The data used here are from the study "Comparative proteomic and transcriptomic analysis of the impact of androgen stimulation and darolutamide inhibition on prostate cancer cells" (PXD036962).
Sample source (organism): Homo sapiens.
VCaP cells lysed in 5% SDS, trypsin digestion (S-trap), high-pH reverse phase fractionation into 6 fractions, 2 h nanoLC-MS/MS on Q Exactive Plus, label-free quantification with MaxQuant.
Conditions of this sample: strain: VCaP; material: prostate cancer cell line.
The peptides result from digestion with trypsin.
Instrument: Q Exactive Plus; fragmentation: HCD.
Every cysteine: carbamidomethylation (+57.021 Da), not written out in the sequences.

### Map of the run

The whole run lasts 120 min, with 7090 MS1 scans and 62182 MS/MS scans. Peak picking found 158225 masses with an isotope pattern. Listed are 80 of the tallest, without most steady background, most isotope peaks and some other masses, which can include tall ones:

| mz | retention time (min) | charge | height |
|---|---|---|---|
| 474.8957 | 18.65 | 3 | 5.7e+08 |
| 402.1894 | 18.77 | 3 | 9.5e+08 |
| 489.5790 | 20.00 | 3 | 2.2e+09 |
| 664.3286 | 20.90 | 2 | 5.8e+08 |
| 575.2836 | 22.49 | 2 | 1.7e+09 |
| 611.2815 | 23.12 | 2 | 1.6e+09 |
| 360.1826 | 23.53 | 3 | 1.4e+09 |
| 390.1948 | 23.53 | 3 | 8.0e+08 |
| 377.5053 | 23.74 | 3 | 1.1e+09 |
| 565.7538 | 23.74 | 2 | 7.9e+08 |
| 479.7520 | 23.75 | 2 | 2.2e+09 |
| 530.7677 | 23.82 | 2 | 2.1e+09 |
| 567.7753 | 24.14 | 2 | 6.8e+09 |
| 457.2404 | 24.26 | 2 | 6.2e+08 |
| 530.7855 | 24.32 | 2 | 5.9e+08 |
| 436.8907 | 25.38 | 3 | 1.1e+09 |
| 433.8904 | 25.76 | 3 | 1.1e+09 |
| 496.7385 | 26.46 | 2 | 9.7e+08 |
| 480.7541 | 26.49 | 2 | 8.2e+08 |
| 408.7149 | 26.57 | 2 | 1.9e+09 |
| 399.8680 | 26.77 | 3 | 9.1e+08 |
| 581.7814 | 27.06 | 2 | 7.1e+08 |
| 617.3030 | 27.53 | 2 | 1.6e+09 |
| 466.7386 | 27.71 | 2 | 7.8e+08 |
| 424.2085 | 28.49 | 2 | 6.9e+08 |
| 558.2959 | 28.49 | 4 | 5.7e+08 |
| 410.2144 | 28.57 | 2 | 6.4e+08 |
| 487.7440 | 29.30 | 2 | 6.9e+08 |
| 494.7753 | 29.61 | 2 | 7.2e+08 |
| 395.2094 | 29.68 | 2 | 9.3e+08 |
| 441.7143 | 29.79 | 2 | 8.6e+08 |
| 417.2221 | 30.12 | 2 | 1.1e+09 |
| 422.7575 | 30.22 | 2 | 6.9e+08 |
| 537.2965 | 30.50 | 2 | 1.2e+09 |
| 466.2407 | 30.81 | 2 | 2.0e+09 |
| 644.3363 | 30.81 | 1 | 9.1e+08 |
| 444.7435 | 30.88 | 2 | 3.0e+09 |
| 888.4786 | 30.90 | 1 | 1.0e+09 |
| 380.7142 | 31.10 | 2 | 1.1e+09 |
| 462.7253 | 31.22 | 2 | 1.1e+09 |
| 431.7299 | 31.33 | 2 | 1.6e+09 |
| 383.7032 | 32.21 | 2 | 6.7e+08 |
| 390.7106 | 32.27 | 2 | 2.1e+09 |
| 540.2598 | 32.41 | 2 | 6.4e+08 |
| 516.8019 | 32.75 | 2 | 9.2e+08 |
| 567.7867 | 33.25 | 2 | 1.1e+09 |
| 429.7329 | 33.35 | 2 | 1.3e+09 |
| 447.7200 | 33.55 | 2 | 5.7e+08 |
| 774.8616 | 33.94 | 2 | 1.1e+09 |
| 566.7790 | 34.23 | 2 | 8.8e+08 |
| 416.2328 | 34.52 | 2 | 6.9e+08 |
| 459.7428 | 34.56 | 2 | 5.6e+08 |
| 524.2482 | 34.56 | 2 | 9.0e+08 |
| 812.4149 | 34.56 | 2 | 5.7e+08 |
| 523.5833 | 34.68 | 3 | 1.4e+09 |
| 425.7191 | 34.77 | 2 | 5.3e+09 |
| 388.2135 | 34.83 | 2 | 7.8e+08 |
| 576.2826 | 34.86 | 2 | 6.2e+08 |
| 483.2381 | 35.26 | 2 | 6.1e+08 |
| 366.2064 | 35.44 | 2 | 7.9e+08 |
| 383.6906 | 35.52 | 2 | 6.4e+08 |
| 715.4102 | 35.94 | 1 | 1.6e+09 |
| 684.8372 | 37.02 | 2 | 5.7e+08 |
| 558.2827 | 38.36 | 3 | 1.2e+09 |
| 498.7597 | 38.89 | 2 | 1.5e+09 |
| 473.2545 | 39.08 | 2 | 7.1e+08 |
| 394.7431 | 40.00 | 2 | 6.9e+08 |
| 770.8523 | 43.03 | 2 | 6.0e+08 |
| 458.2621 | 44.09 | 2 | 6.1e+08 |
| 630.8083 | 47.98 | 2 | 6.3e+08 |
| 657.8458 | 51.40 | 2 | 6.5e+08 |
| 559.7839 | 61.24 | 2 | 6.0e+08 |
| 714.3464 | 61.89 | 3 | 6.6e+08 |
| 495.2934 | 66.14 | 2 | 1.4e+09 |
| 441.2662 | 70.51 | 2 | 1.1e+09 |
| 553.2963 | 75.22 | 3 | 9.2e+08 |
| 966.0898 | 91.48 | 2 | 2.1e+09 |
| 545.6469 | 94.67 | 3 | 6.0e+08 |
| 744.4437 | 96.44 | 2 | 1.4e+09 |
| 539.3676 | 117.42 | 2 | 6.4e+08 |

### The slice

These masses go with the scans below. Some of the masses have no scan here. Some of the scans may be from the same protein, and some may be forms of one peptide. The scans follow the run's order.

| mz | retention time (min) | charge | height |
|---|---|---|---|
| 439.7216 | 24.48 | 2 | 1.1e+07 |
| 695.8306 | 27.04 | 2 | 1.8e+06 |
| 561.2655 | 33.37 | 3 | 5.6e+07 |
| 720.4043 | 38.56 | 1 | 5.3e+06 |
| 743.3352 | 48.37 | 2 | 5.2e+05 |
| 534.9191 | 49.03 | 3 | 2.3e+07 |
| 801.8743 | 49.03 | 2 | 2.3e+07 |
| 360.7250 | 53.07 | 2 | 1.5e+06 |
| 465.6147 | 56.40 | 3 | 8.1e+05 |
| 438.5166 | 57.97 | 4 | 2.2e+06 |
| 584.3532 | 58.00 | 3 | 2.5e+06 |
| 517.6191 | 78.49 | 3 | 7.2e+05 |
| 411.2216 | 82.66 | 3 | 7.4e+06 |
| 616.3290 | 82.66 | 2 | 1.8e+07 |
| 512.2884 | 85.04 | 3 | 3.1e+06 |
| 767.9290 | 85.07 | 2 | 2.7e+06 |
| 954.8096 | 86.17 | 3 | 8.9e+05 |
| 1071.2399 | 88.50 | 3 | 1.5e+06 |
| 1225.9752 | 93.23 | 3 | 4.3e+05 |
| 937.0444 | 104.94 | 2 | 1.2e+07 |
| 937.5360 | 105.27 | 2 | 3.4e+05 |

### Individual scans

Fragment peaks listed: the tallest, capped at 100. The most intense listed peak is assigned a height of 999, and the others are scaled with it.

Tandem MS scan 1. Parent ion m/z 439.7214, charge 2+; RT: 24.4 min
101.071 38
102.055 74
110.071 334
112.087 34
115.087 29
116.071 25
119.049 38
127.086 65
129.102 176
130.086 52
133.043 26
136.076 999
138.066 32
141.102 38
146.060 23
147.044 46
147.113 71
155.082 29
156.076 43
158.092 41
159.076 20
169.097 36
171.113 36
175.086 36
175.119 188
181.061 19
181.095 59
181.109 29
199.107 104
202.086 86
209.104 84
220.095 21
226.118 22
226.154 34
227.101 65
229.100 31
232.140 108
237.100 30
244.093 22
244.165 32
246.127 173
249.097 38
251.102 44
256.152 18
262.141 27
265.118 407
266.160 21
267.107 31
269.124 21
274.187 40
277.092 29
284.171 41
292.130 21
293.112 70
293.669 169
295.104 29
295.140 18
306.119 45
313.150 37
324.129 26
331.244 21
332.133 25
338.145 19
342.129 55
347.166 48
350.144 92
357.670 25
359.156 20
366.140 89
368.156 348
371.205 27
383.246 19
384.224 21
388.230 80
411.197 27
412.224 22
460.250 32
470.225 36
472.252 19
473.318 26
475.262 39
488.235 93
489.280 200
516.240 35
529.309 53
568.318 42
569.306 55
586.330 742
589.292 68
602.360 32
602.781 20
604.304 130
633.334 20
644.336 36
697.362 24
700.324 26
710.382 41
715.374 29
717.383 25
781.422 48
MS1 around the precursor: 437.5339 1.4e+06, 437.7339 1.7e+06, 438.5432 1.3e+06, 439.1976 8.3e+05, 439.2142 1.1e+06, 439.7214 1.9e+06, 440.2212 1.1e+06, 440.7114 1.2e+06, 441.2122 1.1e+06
Sequence: YEPTNVR
Conf.: secure, 99%
Fragment ions:
- 175.119: y1
- 274.187: y2
- 388.230: y3
- 489.280: y4
- 586.330: y5
- 293.669: y5 2+
- 715.374: y6
- 293.112: b2
- 158.092: y1-NH3
- 371.205: y3-NH3
- 472.252: y4-NH3
- 568.318: y5-H2O
- 569.306: y5-NH3
- 697.362: y6-H2O
- 265.118: a2
- 171.113: int PT-CO
- 199.107: int PT
- 227.101: int EP
- 295.140: int PTN-H2O
- 313.150: int PTN
- 102.055: immonium E
- 112.087: immonium R-NH3
- 136.076: immonium Y

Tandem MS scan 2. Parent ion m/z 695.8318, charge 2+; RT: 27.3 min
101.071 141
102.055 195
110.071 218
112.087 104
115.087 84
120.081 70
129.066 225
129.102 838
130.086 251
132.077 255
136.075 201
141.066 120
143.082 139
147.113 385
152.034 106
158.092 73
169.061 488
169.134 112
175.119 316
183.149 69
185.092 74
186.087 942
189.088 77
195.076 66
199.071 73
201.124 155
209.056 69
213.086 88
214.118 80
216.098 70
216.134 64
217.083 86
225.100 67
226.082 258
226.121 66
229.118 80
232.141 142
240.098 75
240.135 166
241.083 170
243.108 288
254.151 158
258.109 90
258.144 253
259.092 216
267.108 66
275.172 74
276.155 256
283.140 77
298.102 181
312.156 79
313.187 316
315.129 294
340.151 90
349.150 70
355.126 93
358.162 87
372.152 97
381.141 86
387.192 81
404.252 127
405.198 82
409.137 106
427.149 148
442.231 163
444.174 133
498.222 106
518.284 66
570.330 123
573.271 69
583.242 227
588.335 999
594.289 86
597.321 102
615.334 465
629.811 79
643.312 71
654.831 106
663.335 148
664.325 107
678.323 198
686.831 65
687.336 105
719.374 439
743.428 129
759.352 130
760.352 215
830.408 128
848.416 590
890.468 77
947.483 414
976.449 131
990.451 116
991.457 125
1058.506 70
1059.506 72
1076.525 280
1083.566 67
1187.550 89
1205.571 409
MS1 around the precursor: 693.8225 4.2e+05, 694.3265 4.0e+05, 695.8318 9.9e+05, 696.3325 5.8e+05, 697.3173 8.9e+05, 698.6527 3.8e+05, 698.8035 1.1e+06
Sequence: GQEEVEMPSKEK
Conf.: secure, 99%
Fragment ions:
- 147.113: y1
- 276.155: y2
- 404.252: y3
- 588.335: y5
- 719.374: y6
- 848.416: y7
- 947.483: y8
- 1076.525: y9
- 1205.571: y10
- 186.087: b2
- 315.129: b3
- 444.174: b4
- 129.102: y1-H2O
- 130.086: y1-NH3
- 258.144: y2-H2O
- 570.330: y5-H2O
- 830.408: y7-H2O
- 1058.506: y9-H2O
- 1059.506: y9-NH3
- 1187.550: y10-H2O
- 594.289: y10-H2O 2+
- 169.061: b2-NH3
- 298.102: b3-NH3
- 427.149: b4-NH3
- 158.092: a2
- 686.831: precursor-H2O 2+
- 185.092: int PS
- 201.124: int EV-CO
- 216.134: int SK
- 229.118: int EV
- 240.098: int QE-H2O
- 241.083: int EE-H2O
- 258.109: int QE
- 259.092: int EE
- 313.187: int PSK
- 340.151: int EEV-H2O
- 358.162: int EEV
- 442.231: int PSKE
- 101.071: immonium Q
- 102.055: immonium E
- 687.336: precursor-H2O 2+ 13C

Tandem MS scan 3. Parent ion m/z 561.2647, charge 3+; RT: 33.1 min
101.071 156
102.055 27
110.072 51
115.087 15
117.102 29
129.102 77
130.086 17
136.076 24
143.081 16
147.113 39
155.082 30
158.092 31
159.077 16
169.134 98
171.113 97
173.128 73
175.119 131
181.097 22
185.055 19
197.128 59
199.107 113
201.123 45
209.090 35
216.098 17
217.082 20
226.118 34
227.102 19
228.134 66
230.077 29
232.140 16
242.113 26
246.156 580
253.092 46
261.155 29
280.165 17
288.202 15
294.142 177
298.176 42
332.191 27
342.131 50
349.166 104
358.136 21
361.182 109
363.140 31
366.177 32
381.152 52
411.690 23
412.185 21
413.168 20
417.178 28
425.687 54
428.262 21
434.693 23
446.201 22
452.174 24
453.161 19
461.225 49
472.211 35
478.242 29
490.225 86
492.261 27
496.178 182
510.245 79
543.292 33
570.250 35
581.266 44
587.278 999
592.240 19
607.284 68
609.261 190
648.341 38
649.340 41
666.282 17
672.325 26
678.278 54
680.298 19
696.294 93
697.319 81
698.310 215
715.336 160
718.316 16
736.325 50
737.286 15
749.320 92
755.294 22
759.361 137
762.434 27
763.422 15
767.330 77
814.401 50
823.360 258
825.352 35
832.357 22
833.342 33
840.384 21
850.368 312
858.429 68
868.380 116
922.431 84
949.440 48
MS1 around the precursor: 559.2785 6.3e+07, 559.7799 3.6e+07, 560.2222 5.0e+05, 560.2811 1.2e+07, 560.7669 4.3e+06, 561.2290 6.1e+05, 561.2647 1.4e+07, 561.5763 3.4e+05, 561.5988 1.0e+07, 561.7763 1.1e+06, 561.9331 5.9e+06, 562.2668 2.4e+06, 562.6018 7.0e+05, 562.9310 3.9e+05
Sequence: NEHDISATVQPEDAR
Conf.: secure, 99%
Fragment ions:
- 175.119: y1
- 246.156: y2
- 361.182: y3
- 181.097: y3 2+
- 490.225: y4
- 587.278: y5
- 294.142: y5 2+
- 715.336: y6
- 814.401: y7
- 381.152: b3
- 496.178: b4
- 609.261: b5
- 696.294: b6
- 767.330: b7
- 868.380: b8
- 434.693: b8 2+
- 158.092: y1-NH3
- 472.211: y4-H2O
- 570.250: y5-NH3
- 697.319: y6-H2O
- 698.310: y6-NH3
- 349.166: y6-H2O 2+
- 363.140: b3-H2O
- 592.240: b5-NH3
- 678.278: b6-H2O
- 749.320: b7-H2O
- 850.368: b8-H2O
- 425.687: b8-H2O 2+
- 949.440: b9-H2O
- 216.098: a2
- 581.266: a5
- 840.384: a8
- 159.077: int SA
- 173.128: int IS-CO
- 199.107: int PE-CO
- 201.123: int IS
- 209.090: int PE-H2O
- 226.118: int QP
- 227.102: int PE
- 228.134: int VQ
- 253.092: int HD
- 342.131: int PED
- 366.177: int HDI
- 413.168: int PEDA
- 101.071: immonium Q
- 102.055: immonium E
- 110.072: immonium H

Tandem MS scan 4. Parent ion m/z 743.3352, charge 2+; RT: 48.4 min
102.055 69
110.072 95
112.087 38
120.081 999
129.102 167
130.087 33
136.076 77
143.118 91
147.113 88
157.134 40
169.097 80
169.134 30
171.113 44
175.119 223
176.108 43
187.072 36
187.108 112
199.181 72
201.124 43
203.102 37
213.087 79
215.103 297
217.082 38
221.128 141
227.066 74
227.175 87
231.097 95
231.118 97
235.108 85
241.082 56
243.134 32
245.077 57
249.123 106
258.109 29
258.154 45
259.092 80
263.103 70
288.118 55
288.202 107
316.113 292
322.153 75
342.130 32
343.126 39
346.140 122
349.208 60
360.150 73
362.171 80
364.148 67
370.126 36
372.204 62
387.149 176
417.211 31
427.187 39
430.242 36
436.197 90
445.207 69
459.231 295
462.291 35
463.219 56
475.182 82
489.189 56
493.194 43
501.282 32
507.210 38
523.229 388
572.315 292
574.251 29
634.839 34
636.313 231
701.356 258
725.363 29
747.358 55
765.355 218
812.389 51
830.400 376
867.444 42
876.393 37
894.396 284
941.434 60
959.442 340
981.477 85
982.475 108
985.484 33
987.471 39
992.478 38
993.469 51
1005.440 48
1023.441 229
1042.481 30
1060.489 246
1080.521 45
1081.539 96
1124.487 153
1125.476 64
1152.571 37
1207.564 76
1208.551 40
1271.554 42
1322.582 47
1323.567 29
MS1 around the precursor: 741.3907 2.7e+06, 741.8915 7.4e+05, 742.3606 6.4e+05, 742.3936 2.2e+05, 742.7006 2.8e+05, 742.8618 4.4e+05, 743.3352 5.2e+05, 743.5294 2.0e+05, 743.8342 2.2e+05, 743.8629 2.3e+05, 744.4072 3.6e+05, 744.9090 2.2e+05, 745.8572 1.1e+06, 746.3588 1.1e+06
Sequence: VDFTEEEISNM[Oxidation]R
Conf.: probable, 90%
Fragment ions:
- 175.119: y1
- 322.153: y2
- 436.197: y3
- 523.229: y4
- 636.313: y5
- 765.355: y6
- 894.396: y7
- 1023.441: y8
- 1124.487: y9
- 1271.554: y10
- 215.103: b2
- 362.171: b3
- 463.219: b4
- 258.154: y2-CH4SO
- 459.231: y4-CH4SO
- 572.315: y5-CH4SO
- 701.356: y6-CH4SO
- 830.400: y7-CH4SO
- 876.393: y7-H2O
- 959.442: y8-CH4SO
- 1060.489: y9-CH4SO
- 1207.564: y10-CH4SO
- 1322.582: y11-CH4SO
- 445.207: b4-H2O
- 574.251: b5-H2O
- 187.108: a2
- 346.140: int DFT-H2O
- 364.148: int DFT
- 493.194: int DFTE
- 507.210: int FTEE
- 102.055: immonium E
- 112.087: immonium R-NH3
- 120.081: immonium F

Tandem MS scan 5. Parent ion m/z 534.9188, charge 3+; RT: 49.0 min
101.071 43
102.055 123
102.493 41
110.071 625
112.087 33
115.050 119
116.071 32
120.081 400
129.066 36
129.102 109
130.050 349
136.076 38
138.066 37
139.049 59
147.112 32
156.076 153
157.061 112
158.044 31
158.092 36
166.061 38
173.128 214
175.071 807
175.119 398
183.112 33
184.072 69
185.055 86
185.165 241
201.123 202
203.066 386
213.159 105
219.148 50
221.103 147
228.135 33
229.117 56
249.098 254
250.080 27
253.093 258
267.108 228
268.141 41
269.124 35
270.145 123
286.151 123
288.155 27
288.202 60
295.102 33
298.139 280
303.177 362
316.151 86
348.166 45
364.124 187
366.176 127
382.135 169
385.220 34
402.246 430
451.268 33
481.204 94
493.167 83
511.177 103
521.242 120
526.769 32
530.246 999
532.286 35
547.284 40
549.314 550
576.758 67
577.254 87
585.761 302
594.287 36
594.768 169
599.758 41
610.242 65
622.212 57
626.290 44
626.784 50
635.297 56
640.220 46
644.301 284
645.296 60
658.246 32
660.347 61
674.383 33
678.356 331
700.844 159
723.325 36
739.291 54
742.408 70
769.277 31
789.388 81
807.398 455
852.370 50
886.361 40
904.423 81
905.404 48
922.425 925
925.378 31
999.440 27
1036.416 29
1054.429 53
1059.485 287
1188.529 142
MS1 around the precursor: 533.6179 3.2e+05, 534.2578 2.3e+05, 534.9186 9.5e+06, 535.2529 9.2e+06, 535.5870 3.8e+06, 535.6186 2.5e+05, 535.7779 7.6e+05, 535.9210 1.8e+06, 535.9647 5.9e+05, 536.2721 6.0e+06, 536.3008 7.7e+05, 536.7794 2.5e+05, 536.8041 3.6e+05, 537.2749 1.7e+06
Sequence: DSLVEHDEEFVQR
Conf.: secure, 99%
Fragment ions:
- 175.119: y1
- 303.177: y2
- 402.246: y3
- 549.314: y4
- 678.356: y5
- 807.398: y6
- 922.425: y7
- 1059.485: y8
- 530.246: y8 2+
- 1188.529: y9
- 594.768: y9 2+
- 644.301: y10 2+
- 700.844: y11 2+
- 203.066: b2
- 316.151: b3
- 1054.429: b9
- 158.092: y1-NH3
- 286.151: y2-NH3
- 385.220: y3-NH3
- 532.286: y4-NH3
- 660.347: y5-H2O
- 789.388: y6-H2O
- 904.423: y7-H2O
- 905.404: y7-NH3
- 521.242: y8-H2O 2+
- 585.761: y9-H2O 2+
- 635.297: y10-H2O 2+
- 185.055: b2-H2O
- 298.139: b3-H2O
- 1036.416: b9-H2O
- 175.071: a2
- 288.155: a3
- 173.128: int SL-CO
- 183.112: int SL-H2O
- 185.165: int LV-CO
- 201.123: int SL
- 213.159: int LV
- 228.135: int VQ
- 229.117: int VE
- 249.098: int EH-H2O
- 253.093: int HD
- 267.108: int EH
- 348.166: int VEH-H2O
- 364.124: int EHD-H2O
- 366.176: int VEH
- 382.135: int EHD
- 481.204: int VEHD
- 511.177: int EHDE
- 101.071: immonium Q
- 102.055: immonium E
- 110.071: immonium H
- 112.087: immonium R-NH3
- 120.081: immonium F

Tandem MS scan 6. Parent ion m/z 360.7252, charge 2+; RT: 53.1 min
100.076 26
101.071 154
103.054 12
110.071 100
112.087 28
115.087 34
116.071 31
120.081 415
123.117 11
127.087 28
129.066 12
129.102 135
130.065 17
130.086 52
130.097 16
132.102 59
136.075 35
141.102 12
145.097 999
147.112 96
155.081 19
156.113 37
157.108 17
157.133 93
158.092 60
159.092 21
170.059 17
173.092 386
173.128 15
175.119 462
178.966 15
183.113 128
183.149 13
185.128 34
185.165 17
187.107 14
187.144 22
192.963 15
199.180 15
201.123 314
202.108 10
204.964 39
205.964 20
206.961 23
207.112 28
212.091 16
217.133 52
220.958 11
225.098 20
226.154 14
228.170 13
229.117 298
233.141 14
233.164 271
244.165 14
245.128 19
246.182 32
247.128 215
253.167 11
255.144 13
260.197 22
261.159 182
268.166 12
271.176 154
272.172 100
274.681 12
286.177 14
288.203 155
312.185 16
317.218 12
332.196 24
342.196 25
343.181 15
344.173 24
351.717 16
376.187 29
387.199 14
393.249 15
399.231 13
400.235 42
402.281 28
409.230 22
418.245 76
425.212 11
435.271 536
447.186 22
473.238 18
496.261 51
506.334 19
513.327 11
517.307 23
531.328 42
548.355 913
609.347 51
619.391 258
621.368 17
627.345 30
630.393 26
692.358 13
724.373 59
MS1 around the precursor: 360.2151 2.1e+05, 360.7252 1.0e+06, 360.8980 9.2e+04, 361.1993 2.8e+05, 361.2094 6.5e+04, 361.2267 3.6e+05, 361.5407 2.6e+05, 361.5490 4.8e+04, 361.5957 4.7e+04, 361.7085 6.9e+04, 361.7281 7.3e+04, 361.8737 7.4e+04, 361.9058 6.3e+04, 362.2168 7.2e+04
Sequence: VHVVIGP
Conf.: probable, 85%
Fragment ions:
- 116.071: y1
- 173.092: y2
- 286.177: y3
- 621.368: y6
- 435.271: b4
- 548.355: b5
- 274.681: b5 2+
- 155.081: y2-H2O
- 268.166: y3-H2O
- 351.717: precursor-H2O 2+
- 110.071: immonium H

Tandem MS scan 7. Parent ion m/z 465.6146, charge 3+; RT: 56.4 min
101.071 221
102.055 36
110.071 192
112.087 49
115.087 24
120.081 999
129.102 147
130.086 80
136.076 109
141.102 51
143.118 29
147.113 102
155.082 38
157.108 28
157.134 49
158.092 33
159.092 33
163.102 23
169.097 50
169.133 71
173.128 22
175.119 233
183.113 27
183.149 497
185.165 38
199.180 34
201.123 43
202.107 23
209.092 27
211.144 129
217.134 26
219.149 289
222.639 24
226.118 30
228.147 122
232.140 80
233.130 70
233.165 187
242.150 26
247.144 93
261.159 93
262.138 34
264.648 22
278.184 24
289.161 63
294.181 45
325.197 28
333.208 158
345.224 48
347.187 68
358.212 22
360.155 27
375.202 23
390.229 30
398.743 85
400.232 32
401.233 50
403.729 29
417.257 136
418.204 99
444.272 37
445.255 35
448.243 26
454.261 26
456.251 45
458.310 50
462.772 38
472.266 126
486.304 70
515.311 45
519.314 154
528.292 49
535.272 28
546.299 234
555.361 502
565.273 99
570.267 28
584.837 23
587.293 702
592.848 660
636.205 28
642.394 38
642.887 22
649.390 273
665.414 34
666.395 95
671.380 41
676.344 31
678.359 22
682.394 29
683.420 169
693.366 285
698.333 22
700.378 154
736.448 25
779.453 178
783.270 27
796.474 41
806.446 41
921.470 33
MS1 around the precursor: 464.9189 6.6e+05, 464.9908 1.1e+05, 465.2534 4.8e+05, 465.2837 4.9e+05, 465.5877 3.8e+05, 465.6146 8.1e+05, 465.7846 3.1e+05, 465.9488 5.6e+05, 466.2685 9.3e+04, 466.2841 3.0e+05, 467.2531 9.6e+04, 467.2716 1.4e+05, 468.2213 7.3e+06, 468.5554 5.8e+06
Sequence: PIFLQPGRPLTR
Conf.: secure, 99%
Fragment ions:
- 175.119: y1
- 486.304: y4
- 796.474: y7
- 398.743: y7 2+
- 462.772: y8 2+
- 519.314: y9 2+
- 592.848: y10 2+
- 649.390: y11 2+
- 211.144: b2
- 358.212: b3
- 157.108: y1-H2O
- 158.092: y1-NH3
- 682.394: y6-NH3
- 779.453: y7-NH3
- 390.229: y7-NH3 2+
- 454.261: y8-NH3 2+
- 183.149: a2
- 101.071: immonium Q
- 112.087: immonium R-NH3
- 120.081: immonium F

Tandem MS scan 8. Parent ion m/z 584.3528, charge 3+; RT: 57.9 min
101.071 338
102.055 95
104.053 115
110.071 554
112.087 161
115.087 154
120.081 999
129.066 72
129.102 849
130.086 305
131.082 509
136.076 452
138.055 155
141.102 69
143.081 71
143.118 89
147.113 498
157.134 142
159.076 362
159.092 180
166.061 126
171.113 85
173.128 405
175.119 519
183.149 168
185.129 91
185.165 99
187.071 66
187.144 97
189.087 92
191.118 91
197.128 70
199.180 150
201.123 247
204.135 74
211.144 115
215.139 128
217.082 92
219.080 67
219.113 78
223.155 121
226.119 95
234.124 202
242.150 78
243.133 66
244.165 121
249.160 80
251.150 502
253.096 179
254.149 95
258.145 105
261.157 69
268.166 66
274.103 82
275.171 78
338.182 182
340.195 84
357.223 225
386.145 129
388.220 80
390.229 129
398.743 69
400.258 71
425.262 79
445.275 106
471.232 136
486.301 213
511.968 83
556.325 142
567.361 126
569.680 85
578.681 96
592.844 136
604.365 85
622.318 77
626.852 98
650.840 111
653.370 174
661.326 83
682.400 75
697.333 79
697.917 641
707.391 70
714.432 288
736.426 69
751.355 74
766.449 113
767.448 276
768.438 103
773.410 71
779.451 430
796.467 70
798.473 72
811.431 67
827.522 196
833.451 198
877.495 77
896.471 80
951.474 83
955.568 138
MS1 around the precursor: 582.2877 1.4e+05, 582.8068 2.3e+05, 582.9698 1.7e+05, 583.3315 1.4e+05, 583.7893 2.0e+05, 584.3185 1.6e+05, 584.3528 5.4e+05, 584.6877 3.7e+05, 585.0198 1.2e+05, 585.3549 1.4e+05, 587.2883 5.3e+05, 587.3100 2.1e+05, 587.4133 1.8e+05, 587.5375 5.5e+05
Relative to scan 7, the neutral mass is about 356.21 Da heavier. The peaks in common include scan 7's y1, y4, y7, y7 2+ and y10 2+. Shifted by that mass: that scan's b2 to 567.361 (b5 here), b3 to 714.432 (b6 here).
Sequence: SLRPIFLQPGRPLTR
Conf.: secure, 99%
Fragment ions:
- 175.119: y1
- 486.301: y4
- 796.467: y7
- 398.743: y7 2+
- 592.844: y10 2+
- 697.917: y12 2+
- 201.123: b2
- 357.223: b3
- 567.361: b5
- 714.432: b6
- 827.522: b7
- 955.568: b8
- 682.400: y6-NH3
- 779.451: y7-NH3
- 390.229: y7-NH3 2+
- 767.448: y13-NH3 2+
- 340.195: b3-NH3
- 173.128: a2
- 578.681: precursor-NH3 3+
- 101.071: immonium Q
- 112.087: immonium R-NH3
- 120.081: immonium F

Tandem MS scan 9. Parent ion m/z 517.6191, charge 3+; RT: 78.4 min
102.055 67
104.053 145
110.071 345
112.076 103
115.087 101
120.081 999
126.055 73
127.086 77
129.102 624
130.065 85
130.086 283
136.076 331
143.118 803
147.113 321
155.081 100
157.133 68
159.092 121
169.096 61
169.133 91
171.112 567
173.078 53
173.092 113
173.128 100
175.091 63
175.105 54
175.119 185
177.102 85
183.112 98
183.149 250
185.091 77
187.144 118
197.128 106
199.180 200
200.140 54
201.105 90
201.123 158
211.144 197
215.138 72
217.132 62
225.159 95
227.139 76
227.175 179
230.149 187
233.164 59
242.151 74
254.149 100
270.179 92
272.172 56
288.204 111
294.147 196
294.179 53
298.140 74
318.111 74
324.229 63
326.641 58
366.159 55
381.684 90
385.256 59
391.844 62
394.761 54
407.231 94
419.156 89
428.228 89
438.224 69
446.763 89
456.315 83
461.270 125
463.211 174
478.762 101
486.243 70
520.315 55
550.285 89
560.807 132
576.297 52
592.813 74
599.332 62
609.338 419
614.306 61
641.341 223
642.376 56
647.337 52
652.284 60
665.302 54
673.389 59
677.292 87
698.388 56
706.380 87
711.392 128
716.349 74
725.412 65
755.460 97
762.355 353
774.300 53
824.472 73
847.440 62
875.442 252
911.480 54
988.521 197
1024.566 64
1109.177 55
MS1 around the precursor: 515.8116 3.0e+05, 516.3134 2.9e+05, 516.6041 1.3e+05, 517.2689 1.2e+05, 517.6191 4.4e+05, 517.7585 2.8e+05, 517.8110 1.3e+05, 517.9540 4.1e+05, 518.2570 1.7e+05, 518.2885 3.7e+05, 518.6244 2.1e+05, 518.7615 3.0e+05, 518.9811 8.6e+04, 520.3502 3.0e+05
Sequence: GLVPPMHLADILM[Oxidation]K
Conf.: secure, 99%
Fragment ions:
- 147.113: y1
- 294.147: y2
- 407.231: y3
- 520.315: y4
- 706.380: y6
- 478.762: y8 2+
- 592.813: y10 2+
- 641.341: y11 2+
- 171.112: b2
- 270.179: b3
- 129.102: y1-H2O
- 130.086: y1-NH3
- 230.149: y2-CH4SO
- 456.315: y4-CH4SO
- 642.376: y6-CH4SO
- 755.460: y7-CH4SO
- 446.763: y8-CH4SO 2+
- 609.338: y11-CH4SO 2+
- 143.118: a2
- 294.179: int VPP
- 366.159: int PMH
- 463.211: int PPMH
- 576.297: int PPMHL
- 665.302: int PMHLAD
- 104.053: immonium M
- 110.071: immonium H

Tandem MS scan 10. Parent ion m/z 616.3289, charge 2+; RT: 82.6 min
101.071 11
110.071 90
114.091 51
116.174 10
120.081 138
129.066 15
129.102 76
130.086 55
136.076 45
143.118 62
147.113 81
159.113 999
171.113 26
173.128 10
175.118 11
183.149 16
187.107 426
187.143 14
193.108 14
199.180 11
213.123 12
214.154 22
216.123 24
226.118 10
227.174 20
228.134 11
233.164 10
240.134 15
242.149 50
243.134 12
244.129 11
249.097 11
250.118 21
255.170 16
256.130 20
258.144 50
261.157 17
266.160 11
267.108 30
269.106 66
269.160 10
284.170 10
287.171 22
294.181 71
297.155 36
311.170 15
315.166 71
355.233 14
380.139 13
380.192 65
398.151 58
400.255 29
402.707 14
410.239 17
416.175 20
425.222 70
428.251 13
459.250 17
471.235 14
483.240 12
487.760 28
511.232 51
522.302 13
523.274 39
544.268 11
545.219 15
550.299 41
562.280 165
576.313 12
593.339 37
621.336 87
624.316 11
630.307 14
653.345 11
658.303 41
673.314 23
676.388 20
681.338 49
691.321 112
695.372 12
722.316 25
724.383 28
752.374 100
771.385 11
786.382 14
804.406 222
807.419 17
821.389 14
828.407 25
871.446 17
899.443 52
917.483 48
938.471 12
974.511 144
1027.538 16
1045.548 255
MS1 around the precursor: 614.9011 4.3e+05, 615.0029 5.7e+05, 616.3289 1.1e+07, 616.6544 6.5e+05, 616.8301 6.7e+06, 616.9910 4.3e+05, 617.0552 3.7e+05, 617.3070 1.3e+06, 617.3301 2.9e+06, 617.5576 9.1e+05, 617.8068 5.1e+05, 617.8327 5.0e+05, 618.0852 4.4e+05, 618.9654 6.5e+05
Sequence: SVAGILEHMFK
Conf.: secure, 99%
Fragment ions:
- 147.113: y1
- 294.181: y2
- 425.222: y3
- 562.280: y4
- 691.321: y5
- 804.406: y6
- 402.707: y6 2+
- 917.483: y7
- 459.250: y7 2+
- 974.511: y8
- 487.760: y8 2+
- 1045.548: y9
- 523.274: y9 2+
- 187.107: b2
- 258.144: b3
- 315.166: b4
- 428.251: b5
- 938.471: b9
- 129.102: y1-H2O
- 130.086: y1-NH3
- 544.268: y4-H2O
- 673.314: y5-H2O
- 1027.538: y9-H2O
- 240.134: b3-H2O
- 297.155: b4-H2O
- 410.239: b5-H2O
- 159.113: a2
- 287.171: a4
- 400.255: a5
- 101.071: int AG-CO
- 129.066: int AG
- 143.118: int VA-CO
- 171.113: int VA
- 199.180: int IL-CO
- 227.174: int IL
- 228.134: int VAG
- 242.149: int AGI
- 243.134: int LE
- 249.097: int EH-H2O
- 267.108: int EH
- 269.106: int HM
- 355.233: int AGIL
- 380.139: int EHM-H2O
- 380.192: int LEH
- 398.151: int EHM
- 416.175: int HMF
- 511.232: int LEHM
- 545.219: int EHMF
- 110.071: immonium H
- 120.081: immonium F

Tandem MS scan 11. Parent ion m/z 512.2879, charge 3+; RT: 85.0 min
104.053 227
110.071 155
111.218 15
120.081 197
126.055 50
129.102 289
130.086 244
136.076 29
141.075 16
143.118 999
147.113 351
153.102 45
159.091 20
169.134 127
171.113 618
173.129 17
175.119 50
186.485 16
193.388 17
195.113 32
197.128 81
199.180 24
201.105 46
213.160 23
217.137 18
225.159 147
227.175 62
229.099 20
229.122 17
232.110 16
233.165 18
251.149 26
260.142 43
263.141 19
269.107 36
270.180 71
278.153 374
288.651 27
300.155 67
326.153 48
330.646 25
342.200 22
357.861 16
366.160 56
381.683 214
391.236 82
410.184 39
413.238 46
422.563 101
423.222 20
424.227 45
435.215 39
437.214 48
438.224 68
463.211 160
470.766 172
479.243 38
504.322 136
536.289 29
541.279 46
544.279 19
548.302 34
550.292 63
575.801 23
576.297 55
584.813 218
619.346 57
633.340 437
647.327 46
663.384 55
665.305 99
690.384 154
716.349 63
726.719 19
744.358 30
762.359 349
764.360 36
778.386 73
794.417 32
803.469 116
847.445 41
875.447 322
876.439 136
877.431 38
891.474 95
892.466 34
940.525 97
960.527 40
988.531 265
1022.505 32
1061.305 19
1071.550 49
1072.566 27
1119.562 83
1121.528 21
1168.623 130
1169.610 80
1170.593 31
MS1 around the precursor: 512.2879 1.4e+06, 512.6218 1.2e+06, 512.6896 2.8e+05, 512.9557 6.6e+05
Compared with scan 9, this peptide measures about 15.99 Da lighter. Recurring here: scan 9's b2, b3 and y1. Moved by the same mass, divided by the ion's charge: that scan's y2 to 278.153, y3 to 391.236, y4 to 504.322, y6 to 690.384, y8 2+ to 470.766.
Sequence: GLVPPMHLADILMK
Conf.: secure, 99%
Fragment ions:
- 147.113: y1
- 278.153: y2
- 391.236: y3
- 504.322: y4
- 619.346: y5
- 690.384: y6
- 803.469: y7
- 940.525: y8
- 470.766: y8 2+
- 536.289: y9 2+
- 1168.623: y10
- 584.813: y10 2+
- 633.340: y11 2+
- 422.563: y11 3+
- 171.113: b2
- 270.180: b3
- 129.102: y1-H2O
- 130.086: y1-NH3
- 260.142: y2-H2O
- 576.297: y10-NH3 2+
- 153.102: b2-H2O
- 143.118: a2
- 169.134: int VP-CO
- 195.113: int PP
- 197.128: int VP
- 199.180: int IL-CO
- 201.105: int PM-CO
- 213.160: int LV
- 227.175: int IL
- 229.099: int PM
- 251.149: int HL
- 269.107: int MH
- 300.155: int LAD
- 326.153: int PPM
- 342.200: int DIL
- 366.160: int PMH
- 413.238: int LADI
- 437.214: int HLAD
- 463.211: int PPMH
- 479.243: int PMHL
- 647.327: int PPMHLA
- 665.305: int PMHLAD
- 104.053: immonium M
- 110.071: immonium H

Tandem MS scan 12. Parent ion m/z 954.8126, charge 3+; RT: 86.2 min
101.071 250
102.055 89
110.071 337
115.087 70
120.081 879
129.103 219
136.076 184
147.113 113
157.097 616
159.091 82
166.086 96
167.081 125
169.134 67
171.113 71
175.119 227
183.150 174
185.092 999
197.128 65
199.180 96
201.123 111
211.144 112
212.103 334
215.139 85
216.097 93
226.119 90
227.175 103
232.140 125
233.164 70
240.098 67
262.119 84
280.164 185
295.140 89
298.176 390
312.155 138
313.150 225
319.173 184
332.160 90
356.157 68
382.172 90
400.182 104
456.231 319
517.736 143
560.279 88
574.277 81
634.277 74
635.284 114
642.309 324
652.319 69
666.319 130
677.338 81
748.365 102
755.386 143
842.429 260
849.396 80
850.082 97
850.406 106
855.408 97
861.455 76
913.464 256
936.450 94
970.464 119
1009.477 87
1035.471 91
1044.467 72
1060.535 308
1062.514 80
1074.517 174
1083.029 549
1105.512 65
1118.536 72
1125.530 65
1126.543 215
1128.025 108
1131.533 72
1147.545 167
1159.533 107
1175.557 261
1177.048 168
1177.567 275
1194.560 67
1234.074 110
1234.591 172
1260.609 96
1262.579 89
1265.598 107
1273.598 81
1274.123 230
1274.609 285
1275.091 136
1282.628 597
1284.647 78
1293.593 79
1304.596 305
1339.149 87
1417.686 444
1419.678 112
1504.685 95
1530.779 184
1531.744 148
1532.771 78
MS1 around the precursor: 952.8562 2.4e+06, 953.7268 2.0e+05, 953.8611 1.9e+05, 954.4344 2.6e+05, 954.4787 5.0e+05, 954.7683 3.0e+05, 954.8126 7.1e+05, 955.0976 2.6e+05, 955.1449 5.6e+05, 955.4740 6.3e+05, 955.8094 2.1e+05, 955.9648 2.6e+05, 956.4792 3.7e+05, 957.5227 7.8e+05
Sequence: SPLPNTSPQGTNHLIEDFASLWHSGR at M+1
Conf.: secure, 99%
Fragment ions:
- 175.119: y1
- 232.140: y2
- 319.173: y3
- 456.231: y4
- 642.309: y5
- 755.386: y6
- 842.429: y7
- 913.464: y8
- 1060.535: y9
- 1175.557: y10
- 1304.596: y11
- 1417.686: y12
- 1530.779: y13
- 970.464: y17 2+
- 1083.029: y19 2+
- 1126.543: y20 2+
- 1234.074: y22 2+
- 1282.628: y23 2+
- 855.408: y23 3+
- 1339.149: y24 2+
- 185.092: b2
- 298.176: b3
- 1194.560: b12
- 666.319: b13 2+
- 313.150: y5-NH3 2+
- 1074.517: y19-NH3 2+
- 1273.598: y23-H2O 2+
- 167.081: b2-H2O
- 280.164: b3-H2O
- 1062.514: b11-H2O
- 157.097: a2
- 183.150: int PL-CO
- 199.180: int LI-CO
- 201.123: int SL
- 211.144: int PL
- 212.103: int PN
- 216.097: int NT
- 226.119: int PQ
- 227.175: int LI
- 400.182: int PNTS
- 101.071: immonium Q
- 102.055: immonium E
- 110.071: immonium H
- 120.081: immonium F
- 159.091: immonium W

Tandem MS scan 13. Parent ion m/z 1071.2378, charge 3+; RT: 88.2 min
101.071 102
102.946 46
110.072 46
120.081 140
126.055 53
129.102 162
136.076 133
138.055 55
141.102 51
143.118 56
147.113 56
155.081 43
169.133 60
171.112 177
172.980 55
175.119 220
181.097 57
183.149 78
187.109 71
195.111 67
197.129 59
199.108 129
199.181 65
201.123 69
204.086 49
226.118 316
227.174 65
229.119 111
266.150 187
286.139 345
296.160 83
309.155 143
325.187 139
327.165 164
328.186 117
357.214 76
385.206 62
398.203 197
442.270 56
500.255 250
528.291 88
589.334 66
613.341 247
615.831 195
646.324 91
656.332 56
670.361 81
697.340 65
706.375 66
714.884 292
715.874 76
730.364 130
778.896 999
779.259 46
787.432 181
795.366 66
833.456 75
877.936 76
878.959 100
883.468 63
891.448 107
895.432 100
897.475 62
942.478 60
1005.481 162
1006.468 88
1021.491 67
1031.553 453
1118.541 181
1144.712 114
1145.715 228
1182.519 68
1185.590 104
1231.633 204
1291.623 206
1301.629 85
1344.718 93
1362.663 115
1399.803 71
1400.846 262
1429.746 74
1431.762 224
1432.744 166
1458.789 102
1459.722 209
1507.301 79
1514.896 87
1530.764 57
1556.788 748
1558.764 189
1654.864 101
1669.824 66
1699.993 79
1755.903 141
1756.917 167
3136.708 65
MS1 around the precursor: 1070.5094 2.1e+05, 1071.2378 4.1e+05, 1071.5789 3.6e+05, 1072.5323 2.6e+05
Sequence: TPPPPSPLPFPTQAILPPAPSSYFSHPTIR at M+1
Conf.: favoured, 75%
Close rivals: TPPPPSPLPFPTQ[Deamidated]AILPPAPSSYFSHPTIR [outside chance, 10%]
Fragment ions for the first candidate:
- 175.119: y1
- 646.324: y11 2+
- 1362.663: y12
- 1459.722: y13
- 730.364: y13 2+
- 1556.788: y14
- 778.896: y14 2+
- 199.108: b2
- 296.160: b3
- 787.432: b8
- 1031.553: b10
- 883.468: y16-NH3 2+
- 181.097: b2-H2O
- 656.332: b7-H2O
- 171.112: a2
- 266.150: int PPA
- 309.155: int PTQ-H2O
- 327.165: int PTQ
- 398.203: int PTQA
- 589.334: int PPPSPL
- 101.071: immonium Q
- 110.072: immonium H
- 120.081: immonium F
- 136.076: immonium Y

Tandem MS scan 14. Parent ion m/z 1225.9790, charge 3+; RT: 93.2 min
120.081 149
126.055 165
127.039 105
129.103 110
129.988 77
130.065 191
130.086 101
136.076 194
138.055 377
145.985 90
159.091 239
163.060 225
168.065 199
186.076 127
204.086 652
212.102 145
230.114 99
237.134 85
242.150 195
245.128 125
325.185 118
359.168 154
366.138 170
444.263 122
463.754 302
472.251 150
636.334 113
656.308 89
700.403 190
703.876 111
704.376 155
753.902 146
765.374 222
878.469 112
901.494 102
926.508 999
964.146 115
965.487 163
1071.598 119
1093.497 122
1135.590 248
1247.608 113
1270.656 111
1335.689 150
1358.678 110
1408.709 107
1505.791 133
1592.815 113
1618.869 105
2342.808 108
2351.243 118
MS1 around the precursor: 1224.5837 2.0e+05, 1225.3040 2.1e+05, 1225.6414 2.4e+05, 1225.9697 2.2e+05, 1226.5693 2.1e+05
Sequence: FPNLPPREDIINVLQETQFSAQGLSIEQTM[Oxidation]LK at M+3
Conf.: favoured, 80%
Close rivals: FPNLPPREDIINVLQETQFSAQ[Deamidated]GLSIEQTM[Oxidation]LK at M+2 [outside chance, 10%]
Fragment ions for the first candidate:
- 636.334: y5
- 765.374: y6
- 965.487: y8
- 1135.590: y10
- 245.128: b2
- 359.168: b3
- 472.251: b4
- 703.876: b12 2+
- 1505.791: b13
- 1618.869: b14
- 129.103: y1-H2O
- 130.086: y1-NH3
- 901.494: y8-CH4SO
- 1071.598: y10-CH4SO
- 1592.815: y28-NH3 2+
- 325.185: int PNL
- 120.081: immonium F
- 704.376: b12 2+ 13C

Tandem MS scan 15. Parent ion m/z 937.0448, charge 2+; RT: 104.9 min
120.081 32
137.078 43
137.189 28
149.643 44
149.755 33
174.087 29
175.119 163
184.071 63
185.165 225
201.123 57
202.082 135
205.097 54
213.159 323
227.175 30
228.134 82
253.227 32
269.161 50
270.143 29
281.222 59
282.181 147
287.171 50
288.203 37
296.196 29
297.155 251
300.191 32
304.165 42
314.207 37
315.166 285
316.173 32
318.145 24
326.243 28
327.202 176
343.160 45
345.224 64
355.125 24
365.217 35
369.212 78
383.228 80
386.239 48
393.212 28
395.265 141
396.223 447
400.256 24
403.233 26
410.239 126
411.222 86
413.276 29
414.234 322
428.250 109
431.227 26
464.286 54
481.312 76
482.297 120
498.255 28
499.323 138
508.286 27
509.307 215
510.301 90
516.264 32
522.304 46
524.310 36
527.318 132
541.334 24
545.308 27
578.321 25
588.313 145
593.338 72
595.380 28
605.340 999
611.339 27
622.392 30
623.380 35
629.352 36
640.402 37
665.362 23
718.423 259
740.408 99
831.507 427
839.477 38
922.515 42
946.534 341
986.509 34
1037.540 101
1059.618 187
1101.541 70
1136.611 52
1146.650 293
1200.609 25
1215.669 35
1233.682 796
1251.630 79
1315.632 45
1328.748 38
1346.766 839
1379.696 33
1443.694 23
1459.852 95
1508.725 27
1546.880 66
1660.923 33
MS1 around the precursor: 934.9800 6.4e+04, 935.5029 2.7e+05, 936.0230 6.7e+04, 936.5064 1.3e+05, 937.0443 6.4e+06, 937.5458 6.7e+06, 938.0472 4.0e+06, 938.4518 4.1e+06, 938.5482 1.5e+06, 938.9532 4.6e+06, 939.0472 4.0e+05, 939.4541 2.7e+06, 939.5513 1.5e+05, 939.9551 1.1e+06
Sequence: VLNSIISSLDLLPYGLR
Conf.: secure, 99%
Fragment ions:
- 175.119: y1
- 288.203: y2
- 345.224: y3
- 508.286: y4
- 605.340: y5
- 718.423: y6
- 831.507: y7
- 946.534: y8
- 1059.618: y9
- 1146.650: y10
- 1233.682: y11
- 1346.766: y12
- 1459.852: y13
- 1546.880: y14
- 1660.923: y15
- 213.159: b2
- 327.202: b3
- 414.234: b4
- 527.318: b5
- 640.402: b6
- 588.313: y5-NH3
- 1215.669: y11-H2O
- 1328.748: y12-H2O
- 396.223: b4-H2O
- 509.307: b5-H2O
- 622.392: b6-H2O
- 623.380: b6-NH3
- 185.165: a2
- 386.239: a4
- 499.323: a5
- 174.087: int NS-CO
- 184.071: int NS-H2O
- 201.123: int SI
- 202.082: int NS
- 227.175: int II
- 228.134: int LN
- 296.196: int SII-H2O
- 297.155: int LNS-H2O
- 314.207: int SII
- 315.166: int LNS
- 318.145: int PYG
- 428.250: int LNSI
- 431.227: int LPYG

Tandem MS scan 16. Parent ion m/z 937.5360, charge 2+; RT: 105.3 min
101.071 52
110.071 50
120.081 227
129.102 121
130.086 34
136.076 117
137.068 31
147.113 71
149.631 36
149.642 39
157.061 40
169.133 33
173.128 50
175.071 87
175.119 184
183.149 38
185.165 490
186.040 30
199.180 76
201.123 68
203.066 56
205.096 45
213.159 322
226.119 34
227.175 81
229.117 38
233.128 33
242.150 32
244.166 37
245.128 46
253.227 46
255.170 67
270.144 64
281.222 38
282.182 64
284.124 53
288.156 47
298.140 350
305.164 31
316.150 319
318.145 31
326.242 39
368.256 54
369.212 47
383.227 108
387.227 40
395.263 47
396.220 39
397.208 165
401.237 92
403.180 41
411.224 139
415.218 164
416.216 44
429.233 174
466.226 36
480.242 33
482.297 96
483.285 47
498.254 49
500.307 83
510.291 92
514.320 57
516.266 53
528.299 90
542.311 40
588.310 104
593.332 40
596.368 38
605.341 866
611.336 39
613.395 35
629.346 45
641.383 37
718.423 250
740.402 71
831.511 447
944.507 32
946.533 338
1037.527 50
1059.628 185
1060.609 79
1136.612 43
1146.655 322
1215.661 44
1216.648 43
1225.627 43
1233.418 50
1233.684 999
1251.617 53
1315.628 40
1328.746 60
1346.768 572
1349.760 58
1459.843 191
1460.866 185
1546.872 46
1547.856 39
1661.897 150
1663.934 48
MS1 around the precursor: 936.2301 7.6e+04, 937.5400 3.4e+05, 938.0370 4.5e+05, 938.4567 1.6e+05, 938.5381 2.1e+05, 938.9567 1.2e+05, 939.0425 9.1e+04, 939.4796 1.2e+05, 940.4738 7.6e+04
Against scan 15, this peptide measures about 0.98 Da heavier. Shared peaks include that scan's y7, y8, y9, y10, y11, y12, y13 and y14. Moved by the same mass: that scan's b4 to 415.218, b5 to 528.299, b6 to 641.383, y15 to 1661.897.
Sequence: VLN[Deamidated]SIISSLDLLPYGLR
Conf.: secure, 98%
Fragment ions:
- 175.119: y1
- 605.341: y5
- 718.423: y6
- 831.511: y7
- 946.533: y8
- 1059.628: y9
- 1146.655: y10
- 1233.684: y11
- 1346.768: y12
- 1459.843: y13
- 1546.872: y14
- 1661.897: y15
- 213.159: b2
- 415.218: b4
- 528.299: b5
- 641.383: b6
- 588.310: y5-NH3
- 1215.661: y11-H2O
- 1216.648: y11-NH3
- 1328.746: y12-H2O
- 397.208: b4-H2O
- 510.291: b5-H2O
- 1349.760: b13-NH3
- 185.165: a2
- 500.307: a5
- 613.395: a6
- 157.061: int SS-H2O
- 173.128: int SI-CO
- 175.071: int SS
- 199.180: int II-CO
- 201.123: int SI
- 203.066: int N[Deamidated]S
- 227.175: int II
- 229.117: int LN[Deamidated]
- 270.144: int ISS-H2O
- 288.156: int ISS
- 298.140: int LN[Deamidated]S-H2O
- 316.150: int LN[Deamidated]S
- 318.145: int PYG
- 401.237: int SIIS
- 403.180: int SSLD
- 429.233: int LN[Deamidated]SI
- 136.076: immonium Y

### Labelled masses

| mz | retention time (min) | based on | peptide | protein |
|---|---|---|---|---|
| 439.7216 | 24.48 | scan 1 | YEPTNVR | GTF3C3 |
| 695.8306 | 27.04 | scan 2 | GQEEVEMPSKEK | PDCD11 |
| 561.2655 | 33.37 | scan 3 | NEHDISATVQPEDAR | PRUNE2 |
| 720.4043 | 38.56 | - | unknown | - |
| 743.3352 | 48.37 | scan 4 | VDFTEEEISNM[Oxidation]R | IQGAP2 |
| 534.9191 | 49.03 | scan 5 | DSLVEHDEEFVQR | PRUNE2 |
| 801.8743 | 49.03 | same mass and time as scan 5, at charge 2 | DSLVEHDEEFVQR | PRUNE2 |
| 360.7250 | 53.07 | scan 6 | VHVVIGP | PRUNE2 |
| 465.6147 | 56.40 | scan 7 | PIFLQPGRPLTR | PDCD11 |
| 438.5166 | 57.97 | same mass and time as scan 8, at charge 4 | SLRPIFLQPGRPLTR | PDCD11 |
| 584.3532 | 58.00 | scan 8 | SLRPIFLQPGRPLTR | PDCD11 |
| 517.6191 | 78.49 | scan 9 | GLVPPMHLADILM[Oxidation]K | PDCD11 |
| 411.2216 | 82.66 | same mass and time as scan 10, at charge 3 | SVAGILEHMFK | SARM1 |
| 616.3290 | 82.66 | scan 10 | SVAGILEHMFK | SARM1 |
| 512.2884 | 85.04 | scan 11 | GLVPPMHLADILMK | PDCD11 |
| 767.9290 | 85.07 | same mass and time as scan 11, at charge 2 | GLVPPMHLADILMK | PDCD11 |
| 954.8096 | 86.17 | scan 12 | SPLPNTSPQGTNHLIEDFASLWHSGR at M+1 | PRUNE2 |
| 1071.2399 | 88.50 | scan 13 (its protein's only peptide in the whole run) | TPPPPSPLPFPTQAILPPAPSSYFSHPTIR at M+1 (uncertain) | NFIB (rests on one peptide) |
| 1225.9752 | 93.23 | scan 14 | FPNLPPREDIINVLQETQFSAQGLSIEQTM[Oxidation]LK at M+3 (uncertain) | PRUNE2 |
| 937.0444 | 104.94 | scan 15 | VLNSIISSLDLLPYGLR | IQGAP2 |
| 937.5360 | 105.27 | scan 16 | VLN[Deamidated]SIISSLDLLPYGLR | IQGAP2 |

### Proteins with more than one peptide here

- Scans 2, 7, 8, 9 and 11: 4 peptides of Protein RRP5 homolog (PDCD11, Q14690). These scans cover residues 344-358, 478-491 and 1446-1457 of its 1871 residues.
- Scans 3, 5, 6, 12 and 14: 5 peptides of Protein prune homolog 2 (PRUNE2, Q8WUY3). These scans cover residues 21-27, 199-230, 561-573, 748-773 and 1665-1679 of its 3088 residues.
- Scans 4, 15 and 16: 2 peptides of Ras GTPase-activating-like protein IQGAP2 (IQGAP2, Q13576). These scans cover residues 172-183 and 1058-1074 of its 1575 residues.